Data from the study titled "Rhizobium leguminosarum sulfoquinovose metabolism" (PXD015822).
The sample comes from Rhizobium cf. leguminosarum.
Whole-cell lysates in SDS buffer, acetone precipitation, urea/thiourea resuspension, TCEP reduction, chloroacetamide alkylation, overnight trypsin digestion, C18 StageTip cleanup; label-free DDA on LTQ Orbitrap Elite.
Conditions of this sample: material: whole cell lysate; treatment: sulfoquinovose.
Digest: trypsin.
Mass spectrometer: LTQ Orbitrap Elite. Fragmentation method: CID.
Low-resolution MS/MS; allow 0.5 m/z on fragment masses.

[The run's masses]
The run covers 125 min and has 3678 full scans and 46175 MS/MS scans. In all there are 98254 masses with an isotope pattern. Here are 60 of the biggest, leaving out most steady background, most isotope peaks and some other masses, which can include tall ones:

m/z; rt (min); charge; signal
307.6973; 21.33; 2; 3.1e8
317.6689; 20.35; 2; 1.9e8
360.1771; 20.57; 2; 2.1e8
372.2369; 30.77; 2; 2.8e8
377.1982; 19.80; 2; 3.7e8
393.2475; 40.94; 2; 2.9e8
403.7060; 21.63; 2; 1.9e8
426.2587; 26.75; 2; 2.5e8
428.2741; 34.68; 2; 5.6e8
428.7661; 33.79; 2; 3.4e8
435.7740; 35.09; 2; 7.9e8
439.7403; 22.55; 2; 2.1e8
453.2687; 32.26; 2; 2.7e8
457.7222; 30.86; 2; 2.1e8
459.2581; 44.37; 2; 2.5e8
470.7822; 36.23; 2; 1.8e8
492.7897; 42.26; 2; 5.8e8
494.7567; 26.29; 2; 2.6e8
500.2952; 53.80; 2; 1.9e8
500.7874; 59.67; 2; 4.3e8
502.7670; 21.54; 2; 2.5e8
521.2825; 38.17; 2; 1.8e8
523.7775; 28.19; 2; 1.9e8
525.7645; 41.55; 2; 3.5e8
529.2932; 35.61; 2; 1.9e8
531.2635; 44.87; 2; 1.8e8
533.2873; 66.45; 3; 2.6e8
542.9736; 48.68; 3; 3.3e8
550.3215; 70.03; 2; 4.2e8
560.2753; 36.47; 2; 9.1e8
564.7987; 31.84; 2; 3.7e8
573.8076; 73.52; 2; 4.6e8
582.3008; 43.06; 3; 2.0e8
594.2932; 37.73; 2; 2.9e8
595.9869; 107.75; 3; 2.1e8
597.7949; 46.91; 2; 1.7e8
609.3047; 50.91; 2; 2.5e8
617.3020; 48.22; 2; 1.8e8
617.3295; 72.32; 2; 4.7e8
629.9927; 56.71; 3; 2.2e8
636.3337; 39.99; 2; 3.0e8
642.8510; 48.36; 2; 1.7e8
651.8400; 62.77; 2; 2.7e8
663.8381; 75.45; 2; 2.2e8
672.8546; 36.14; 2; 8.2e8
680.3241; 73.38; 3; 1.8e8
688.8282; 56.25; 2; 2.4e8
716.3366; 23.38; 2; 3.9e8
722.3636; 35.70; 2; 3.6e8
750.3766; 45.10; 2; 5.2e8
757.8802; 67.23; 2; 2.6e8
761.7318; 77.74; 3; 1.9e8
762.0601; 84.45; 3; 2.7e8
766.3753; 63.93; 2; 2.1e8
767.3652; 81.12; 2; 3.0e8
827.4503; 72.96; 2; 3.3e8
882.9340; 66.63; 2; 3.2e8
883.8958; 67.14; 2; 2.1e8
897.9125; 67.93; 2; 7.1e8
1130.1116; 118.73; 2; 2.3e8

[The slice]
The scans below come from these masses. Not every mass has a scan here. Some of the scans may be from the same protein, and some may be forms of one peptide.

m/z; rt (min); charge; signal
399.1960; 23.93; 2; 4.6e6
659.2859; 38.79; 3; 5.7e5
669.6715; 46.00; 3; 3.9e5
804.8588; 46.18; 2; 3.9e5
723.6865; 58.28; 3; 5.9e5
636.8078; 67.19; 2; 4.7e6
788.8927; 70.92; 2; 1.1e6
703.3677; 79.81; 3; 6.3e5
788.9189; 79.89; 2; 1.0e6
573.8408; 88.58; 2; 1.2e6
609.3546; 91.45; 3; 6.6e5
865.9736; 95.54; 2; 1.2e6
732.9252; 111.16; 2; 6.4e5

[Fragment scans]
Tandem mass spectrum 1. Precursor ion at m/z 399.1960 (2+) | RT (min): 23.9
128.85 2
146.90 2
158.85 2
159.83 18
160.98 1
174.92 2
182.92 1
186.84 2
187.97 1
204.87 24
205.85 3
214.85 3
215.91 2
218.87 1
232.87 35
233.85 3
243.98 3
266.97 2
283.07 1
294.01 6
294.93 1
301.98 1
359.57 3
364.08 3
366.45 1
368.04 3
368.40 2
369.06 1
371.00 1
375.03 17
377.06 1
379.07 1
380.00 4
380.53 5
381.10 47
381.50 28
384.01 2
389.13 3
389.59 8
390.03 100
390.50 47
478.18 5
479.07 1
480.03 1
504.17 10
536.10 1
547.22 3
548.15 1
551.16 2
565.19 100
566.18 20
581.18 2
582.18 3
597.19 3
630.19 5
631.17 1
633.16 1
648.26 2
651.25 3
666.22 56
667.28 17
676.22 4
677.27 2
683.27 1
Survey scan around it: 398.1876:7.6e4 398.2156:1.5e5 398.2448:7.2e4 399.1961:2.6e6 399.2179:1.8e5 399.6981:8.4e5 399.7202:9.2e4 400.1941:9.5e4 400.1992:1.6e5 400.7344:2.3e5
Best candidate: no reliable match

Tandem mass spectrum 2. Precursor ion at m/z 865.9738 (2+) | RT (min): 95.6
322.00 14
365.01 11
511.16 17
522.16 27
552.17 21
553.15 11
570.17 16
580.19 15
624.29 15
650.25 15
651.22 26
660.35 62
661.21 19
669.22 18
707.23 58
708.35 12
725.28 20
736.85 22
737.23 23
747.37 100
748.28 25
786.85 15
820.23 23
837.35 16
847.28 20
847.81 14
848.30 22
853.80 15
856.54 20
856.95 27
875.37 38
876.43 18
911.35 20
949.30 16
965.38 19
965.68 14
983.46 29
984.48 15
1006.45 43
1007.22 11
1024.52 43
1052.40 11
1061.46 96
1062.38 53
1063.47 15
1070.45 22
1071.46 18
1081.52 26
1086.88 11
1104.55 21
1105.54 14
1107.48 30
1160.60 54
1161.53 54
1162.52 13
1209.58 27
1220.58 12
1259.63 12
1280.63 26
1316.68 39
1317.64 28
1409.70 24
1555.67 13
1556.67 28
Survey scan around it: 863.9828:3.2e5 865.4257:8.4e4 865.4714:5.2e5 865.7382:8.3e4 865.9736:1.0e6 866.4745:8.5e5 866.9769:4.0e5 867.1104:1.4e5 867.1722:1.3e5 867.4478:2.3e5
Best candidate: ALLAAALTGELGQAEFR
P(correct): 99%
Next best: none
Protein: Phosphoenolpyruvate carboxykinase (ATP) (pckA, A0A7Y2R1J5, Rhizobium laguerreae)
Peak identities:
ion	m/z
y6	707.23
y9	1006.45
b11	1024.52
y10	1107.48
b16	1556.67
b13	1209.58
y4	522.16
parent-18^2	856.95
b14	1280.63
b12	1081.52
b15	1409.70
y7	820.23
b8	725.28
b10	911.35
b6	511.16
y8	949.30
b7	624.29
y5	650.25
y2	322.00
y11	1220.58
y6 iso1	708.35

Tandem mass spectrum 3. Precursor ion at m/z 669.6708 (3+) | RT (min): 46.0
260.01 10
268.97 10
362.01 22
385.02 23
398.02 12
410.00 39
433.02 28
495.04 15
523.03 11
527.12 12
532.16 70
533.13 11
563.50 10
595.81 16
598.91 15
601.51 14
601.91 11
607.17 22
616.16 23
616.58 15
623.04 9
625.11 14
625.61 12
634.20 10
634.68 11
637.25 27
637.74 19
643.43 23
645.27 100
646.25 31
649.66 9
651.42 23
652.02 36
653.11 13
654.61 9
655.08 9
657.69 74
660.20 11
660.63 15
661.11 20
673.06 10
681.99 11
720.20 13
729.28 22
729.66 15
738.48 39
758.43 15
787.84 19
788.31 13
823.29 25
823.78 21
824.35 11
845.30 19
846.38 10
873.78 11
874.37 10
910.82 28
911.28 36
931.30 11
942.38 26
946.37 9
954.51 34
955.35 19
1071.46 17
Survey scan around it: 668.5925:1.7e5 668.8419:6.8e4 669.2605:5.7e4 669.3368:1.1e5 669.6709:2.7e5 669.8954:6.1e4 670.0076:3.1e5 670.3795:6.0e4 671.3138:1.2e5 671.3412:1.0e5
Best candidate: none found

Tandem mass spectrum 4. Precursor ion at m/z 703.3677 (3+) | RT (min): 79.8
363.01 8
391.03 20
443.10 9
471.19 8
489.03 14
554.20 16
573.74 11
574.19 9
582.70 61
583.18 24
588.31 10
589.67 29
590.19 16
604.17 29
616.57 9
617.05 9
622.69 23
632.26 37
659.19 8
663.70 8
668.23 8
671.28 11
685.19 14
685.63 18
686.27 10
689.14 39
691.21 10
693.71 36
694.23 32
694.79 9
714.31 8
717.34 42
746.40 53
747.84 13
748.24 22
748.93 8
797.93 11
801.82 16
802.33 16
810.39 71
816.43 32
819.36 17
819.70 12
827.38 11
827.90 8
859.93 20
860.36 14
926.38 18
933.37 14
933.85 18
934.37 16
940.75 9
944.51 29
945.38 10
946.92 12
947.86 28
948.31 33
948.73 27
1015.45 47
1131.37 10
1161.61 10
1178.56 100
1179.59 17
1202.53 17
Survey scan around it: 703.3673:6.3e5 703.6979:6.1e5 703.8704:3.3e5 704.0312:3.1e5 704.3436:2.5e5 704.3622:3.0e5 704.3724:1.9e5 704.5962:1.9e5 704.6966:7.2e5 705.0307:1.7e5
Best candidate: ELFVQDLVGGAEEGHALPAR
P(correct): 90%
Next best: none
Protein: Phosphoenolpyruvate carboxykinase (ATP) (pckA, A0A7Y2R1J5, Rhizobium laguerreae)
Peak identities:
ion	m/z
y16^2	810.39
y12^2	582.70
y15^2	746.40
y14^2	689.14
y13^2	632.26
b13^2	694.23
b8	944.51
y17^2	859.93
y18^2	933.85
y11^2	554.20
b7-18 or b16^2	827.38
y17^3 or y12-18^2	573.74
b8 iso1	945.38
b4-18	471.19

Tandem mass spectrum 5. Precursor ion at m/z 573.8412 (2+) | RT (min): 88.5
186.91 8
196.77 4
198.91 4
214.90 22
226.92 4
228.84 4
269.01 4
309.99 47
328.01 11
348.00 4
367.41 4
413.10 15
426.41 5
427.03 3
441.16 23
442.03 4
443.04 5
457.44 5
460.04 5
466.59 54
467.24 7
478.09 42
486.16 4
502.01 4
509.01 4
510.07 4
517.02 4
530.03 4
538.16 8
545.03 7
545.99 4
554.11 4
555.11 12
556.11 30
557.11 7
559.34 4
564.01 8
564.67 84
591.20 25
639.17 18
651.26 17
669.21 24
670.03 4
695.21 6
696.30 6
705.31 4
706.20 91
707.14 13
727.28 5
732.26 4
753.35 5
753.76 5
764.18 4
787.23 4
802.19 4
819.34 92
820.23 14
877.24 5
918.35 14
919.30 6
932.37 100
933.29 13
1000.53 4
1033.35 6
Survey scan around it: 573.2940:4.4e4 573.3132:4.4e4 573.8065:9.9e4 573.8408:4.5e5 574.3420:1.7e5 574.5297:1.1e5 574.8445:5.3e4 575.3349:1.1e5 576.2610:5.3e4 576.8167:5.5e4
Best candidate: LTIIDLPSFK
P(correct): 99%
Next best: none
Protein: Phosphoenolpyruvate carboxykinase (ATP) (pckA, A0A7Y2R1J5, Rhizobium laguerreae)
Peak identities:
ion	m/z
y8	932.37
y7	819.34
y6	706.20
parent-18^2	564.67
y8^2	466.59
b3-18	309.99
y4	478.09
b5	556.11
y5	591.20
b6	669.21
b4	441.16
b2	214.90
b6-18	651.26
a4	413.10
y7 iso1	820.23
y8 iso1	933.29
y6 iso1	707.14
b3	328.01
b5-18	538.16
a2	186.91
b5 iso1	557.11
y9	1033.35
y4-18	460.04
b4 iso1	442.03
y7-17	802.19
b9	1000.53
b6 iso1	670.03

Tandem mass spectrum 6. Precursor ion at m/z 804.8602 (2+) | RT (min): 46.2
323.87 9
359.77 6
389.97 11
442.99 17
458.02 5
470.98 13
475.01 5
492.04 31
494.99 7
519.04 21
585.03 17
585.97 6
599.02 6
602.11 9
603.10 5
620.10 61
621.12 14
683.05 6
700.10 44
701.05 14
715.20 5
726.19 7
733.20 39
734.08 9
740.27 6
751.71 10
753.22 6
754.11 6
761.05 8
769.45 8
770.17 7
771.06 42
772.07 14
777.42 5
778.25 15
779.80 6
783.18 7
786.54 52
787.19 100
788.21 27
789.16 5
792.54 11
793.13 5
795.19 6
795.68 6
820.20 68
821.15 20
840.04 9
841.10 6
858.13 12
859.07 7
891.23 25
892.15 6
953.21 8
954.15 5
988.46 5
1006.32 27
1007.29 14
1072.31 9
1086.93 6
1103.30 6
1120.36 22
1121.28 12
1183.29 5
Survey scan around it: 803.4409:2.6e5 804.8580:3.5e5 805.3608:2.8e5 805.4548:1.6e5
Best candidate: EPDFNDASLTENTR
P(correct): 99%
Next best: none
Protein: Phosphoenolpyruvate carboxykinase (ATP) (pckA, A0A7Y2R1J5, Rhizobium laguerreae)
Peak identities:
ion	m/z
y7	820.20
y5	620.10
b6-18	700.10
b7-18	771.06
y6	733.20
y9	1006.32
y8	891.23
y10	1120.36
y4	519.04
y7 iso1	821.15
b5-18	585.03
y5 iso1	621.12
y9 iso1	1007.29
b4-18	470.98
b8-18	858.13
y10 iso1	1121.28
y3	389.97
y6 iso1	734.08
b3-18	323.87
b10-18	1072.31
y5-18	602.11
y8 iso1	892.15
parent-18^2	795.68
y10-17	1103.30
y13^2	740.27
y6-18	715.20
b7	789.16

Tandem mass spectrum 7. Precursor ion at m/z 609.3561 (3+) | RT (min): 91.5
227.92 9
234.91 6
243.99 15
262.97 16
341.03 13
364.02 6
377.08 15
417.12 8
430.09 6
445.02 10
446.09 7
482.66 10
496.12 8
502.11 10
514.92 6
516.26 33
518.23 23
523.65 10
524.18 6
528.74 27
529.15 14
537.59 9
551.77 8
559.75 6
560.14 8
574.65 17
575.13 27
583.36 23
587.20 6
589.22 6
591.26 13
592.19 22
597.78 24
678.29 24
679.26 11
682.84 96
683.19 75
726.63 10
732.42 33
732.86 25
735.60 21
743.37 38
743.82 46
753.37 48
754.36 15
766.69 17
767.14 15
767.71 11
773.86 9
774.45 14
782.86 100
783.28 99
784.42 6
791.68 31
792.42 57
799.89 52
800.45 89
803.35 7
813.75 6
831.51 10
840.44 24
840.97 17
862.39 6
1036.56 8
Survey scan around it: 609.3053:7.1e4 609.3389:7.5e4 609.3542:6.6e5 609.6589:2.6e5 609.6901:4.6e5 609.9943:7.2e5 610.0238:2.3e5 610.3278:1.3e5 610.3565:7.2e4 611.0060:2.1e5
Best candidate: NLLIRPDAAALSSFIPK
P(correct): 99%
Next best: none
Protein: Phosphoenolpyruvate carboxykinase (ATP) (pckA, A0A7Y2R1J5, Rhizobium laguerreae)
Peak identities:
ion	m/z
y15^2	800.45
b15^2	792.42
y14^2	743.82
b11^2	575.13
y6	678.29
b16^2	840.44
b10^2	518.23
b14^2	735.60
y2	243.99
y7-17	774.45
b3	341.03
y5	591.26
y6 iso1	679.26
b16-18^2	831.51
b14-18^2	726.63
b9^2	482.66
y14^3	496.12
y8	862.39

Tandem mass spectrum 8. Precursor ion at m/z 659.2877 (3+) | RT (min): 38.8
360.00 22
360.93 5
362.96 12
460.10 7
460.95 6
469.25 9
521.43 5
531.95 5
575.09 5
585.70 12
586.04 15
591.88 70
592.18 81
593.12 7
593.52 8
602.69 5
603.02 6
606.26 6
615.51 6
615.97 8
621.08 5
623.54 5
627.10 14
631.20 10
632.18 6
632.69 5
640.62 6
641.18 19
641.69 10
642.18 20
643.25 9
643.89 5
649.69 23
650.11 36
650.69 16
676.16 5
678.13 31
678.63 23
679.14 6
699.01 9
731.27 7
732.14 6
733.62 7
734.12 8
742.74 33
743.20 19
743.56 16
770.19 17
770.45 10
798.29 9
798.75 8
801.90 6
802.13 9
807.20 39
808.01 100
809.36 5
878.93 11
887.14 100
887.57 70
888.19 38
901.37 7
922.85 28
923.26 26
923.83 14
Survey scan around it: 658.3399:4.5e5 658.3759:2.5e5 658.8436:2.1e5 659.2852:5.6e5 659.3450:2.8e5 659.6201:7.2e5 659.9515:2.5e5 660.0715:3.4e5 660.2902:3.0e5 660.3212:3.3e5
Best candidate: MAC(cam)EEGQEDHLTDLATR
P(correct): 99%
Next best: none
Protein: Cell division protein ZapA (A4A59_14315, A0A154IKQ5, Rhizobium leguminosarum)
Peak identities:
ion	m/z
y15^2	887.14
y15^3	592.18
y14^2	807.20
y11^2	650.11
y13^2	742.74
y16^2	922.85
y12^2	678.63
y10^2 or y15-18^3	586.04
b3	362.96
b16^2	901.37
y4	460.10
y9^2	521.43
b5	621.08
y6	676.16

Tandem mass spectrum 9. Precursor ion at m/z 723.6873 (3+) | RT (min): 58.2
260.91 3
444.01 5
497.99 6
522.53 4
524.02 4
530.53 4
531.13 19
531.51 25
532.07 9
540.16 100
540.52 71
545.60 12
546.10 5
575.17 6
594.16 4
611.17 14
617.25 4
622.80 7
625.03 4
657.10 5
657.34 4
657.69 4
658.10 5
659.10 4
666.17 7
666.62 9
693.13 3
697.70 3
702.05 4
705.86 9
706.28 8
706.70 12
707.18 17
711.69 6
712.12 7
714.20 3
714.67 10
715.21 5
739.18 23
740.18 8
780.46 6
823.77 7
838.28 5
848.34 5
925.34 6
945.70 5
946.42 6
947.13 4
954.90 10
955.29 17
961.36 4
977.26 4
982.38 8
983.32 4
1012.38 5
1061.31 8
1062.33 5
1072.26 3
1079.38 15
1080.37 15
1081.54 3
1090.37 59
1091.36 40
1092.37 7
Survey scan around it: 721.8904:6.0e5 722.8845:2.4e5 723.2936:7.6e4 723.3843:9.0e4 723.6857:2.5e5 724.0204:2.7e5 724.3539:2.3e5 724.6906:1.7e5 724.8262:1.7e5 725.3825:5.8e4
Best candidate: LFIYHTDAEPGSVQSETFK
P(correct): 99%
Next best: none
Protein: Protoporphyrinogen IX oxidase (A4A59_07520, A0A154ISU4, Rhizobium leguminosarum)
Peak identities:
ion	m/z
y10^2	540.16
b9	1090.37
b9 iso1	1091.36
y6	739.18
y10-18^2	531.13
y17^2	955.29
y10	1079.38
y5	611.17
b9^2	545.60
b13-18^2	706.70
b12^2	666.62
y9	982.38
y6 iso1	740.18
b11^2	622.80
y8	925.34
y7	838.28
b8	961.36
y9 iso1	983.32
y13^2	697.70

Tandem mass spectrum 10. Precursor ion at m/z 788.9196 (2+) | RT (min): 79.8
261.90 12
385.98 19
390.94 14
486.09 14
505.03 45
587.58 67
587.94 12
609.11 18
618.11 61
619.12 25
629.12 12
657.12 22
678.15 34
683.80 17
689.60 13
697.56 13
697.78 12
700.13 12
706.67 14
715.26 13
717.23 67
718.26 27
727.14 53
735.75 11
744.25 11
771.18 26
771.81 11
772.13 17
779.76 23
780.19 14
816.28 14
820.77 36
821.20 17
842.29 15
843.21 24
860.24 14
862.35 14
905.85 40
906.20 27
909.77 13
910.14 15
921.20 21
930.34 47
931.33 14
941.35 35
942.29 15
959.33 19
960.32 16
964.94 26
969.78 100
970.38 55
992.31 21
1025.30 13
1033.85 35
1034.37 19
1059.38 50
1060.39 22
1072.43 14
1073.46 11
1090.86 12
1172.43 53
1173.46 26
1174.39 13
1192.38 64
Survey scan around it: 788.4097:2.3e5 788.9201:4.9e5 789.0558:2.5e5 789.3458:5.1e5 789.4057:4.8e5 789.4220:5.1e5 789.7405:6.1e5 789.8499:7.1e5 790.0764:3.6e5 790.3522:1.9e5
Best candidate: FGTVLENVVLNESR
P(correct): 99%
Next best: none
Protein: Phosphoenolpyruvate carboxykinase (ATP) (pckA, A0A7Y2R1J5, Rhizobium laguerreae)
Peak identities:
ion	m/z
y6	717.23
y5	618.11
y10	1172.43
y9	1059.38
y8	930.34
y4	505.03
b9-18	941.35
y6 iso1	718.26
y10 iso1	1173.46
y5 iso1	619.12
b8-17	843.21
parent-18^2	779.76
y9 iso1	1060.39
b9	959.33
b8-18	842.29
y7	816.28
y3	390.94
b10	1072.43
b8	860.24
y8 iso1	931.33
y13^2	715.26
y2	261.90
b6-18	629.12
b10 iso1	1073.46
b7-17	744.25

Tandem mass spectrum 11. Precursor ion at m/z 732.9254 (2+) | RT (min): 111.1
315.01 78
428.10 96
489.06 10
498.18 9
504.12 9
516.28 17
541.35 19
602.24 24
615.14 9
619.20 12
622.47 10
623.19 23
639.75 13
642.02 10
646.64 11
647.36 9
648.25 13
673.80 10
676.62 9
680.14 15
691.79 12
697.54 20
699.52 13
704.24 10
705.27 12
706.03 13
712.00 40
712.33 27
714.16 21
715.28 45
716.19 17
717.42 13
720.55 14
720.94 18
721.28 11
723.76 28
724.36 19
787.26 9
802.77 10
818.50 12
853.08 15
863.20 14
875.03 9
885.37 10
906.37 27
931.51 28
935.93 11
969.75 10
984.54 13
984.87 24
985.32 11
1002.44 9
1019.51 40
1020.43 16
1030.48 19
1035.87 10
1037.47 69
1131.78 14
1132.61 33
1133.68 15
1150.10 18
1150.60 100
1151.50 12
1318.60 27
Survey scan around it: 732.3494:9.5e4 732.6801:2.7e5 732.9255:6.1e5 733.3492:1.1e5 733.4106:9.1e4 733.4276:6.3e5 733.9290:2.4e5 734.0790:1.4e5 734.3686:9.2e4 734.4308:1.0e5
Best candidate: SVFTVLNYLLPAK
P(correct): 99%
Next best: none
Protein: Phosphoenolpyruvate carboxykinase (ATP) (pckA, A0A7Y2R1J5, Rhizobium laguerreae)
Peak identities:
ion	m/z
b10	1150.60
y4	428.10
y3	315.01
b9	1037.47
b9-18	1019.51
b10-18	1132.61
y8	931.51
parent-18^2	723.76
b12	1318.60
b8-18	906.37
y5	541.35
y9	1030.48
b5-18 or y9^2	516.28
b10-18 iso1	1133.68
y11^2	639.75
y7	818.50
b10 iso1	1151.50
y6	704.24
b6	647.36

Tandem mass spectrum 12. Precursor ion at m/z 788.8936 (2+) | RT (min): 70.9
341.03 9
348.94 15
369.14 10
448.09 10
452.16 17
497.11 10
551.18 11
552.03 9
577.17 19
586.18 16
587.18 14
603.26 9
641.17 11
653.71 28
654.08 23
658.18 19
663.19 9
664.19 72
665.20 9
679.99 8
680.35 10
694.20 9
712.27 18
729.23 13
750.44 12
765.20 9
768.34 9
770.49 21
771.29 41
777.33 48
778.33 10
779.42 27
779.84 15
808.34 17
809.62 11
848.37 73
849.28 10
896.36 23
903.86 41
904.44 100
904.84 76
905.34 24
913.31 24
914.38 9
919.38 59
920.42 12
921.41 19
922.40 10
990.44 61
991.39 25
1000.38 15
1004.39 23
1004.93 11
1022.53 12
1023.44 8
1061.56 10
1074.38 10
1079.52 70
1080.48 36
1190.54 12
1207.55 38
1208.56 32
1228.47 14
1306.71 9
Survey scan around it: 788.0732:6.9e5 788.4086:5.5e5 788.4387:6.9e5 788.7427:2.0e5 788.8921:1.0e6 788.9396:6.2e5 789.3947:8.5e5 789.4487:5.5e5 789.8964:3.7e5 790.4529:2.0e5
Best candidate: TEENLAAALSEVSSR
P(correct): 99%
Next best: none
Protein: Cell division protein ZapA (A4A59_14315, A0A154IKQ5, Rhizobium leguminosarum)
Peak identities:
ion	m/z
y8	848.37
y6	664.19
y10	990.44
y9	919.38
y7	777.33
y10 iso1	991.39
b9	913.31
b9-17	896.36
y5	577.17
b6	658.18
b7-17	712.27
y3	348.94
b10	1000.38
parent-18^2	779.84
b5	587.18
b12	1228.47
b7	729.23
y9 iso1	920.42
b6-17	641.17
y7 iso1	778.33
y8 iso1	849.28
y4	448.09
b9 iso1	914.38
y6 iso1	665.20

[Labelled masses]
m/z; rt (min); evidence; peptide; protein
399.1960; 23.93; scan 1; unassigned; -
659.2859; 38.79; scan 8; MAC(cam)EEGQEDHLTDLATR; Cell division protein ZapA (A0A154IKQ5)
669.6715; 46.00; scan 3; unassigned; -
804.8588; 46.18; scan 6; EPDFNDASLTENTR; pckA
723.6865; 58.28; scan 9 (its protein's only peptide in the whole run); LFIYHTDAEPGSVQSETFK; Protoporphyrinogen IX oxidase (A0A154ISU4) (rests on one peptide)
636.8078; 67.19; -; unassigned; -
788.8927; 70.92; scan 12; TEENLAAALSEVSSR; Cell division protein ZapA (A0A154IKQ5)
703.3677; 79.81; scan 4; ELFVQDLVGGAEEGHALPAR; pckA
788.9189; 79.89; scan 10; FGTVLENVVLNESR; pckA
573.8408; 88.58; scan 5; LTIIDLPSFK; pckA
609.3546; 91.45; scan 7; NLLIRPDAAALSSFIPK; pckA
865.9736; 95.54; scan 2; ALLAAALTGELGQAEFR; pckA
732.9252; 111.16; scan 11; SVFTVLNYLLPAK; pckA

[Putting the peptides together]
- Scans 2, 4, 5, 6, 7, 10 and 11: 7 peptides of Phosphoenolpyruvate carboxykinase (ATP) (pckA, A0A7Y2R1J5, Rhizobium laguerreae). These scans cover residues 106-125, 139-165, 202-214, 295-322 and 449-465 of its 536 residues.
- Scans 8 and 12: 2 peptides of Cell division protein ZapA (A4A59_14315, A0A154IKQ5, Rhizobium leguminosarum). These scans cover residues 15-31 and 94-108 of its 128 residues.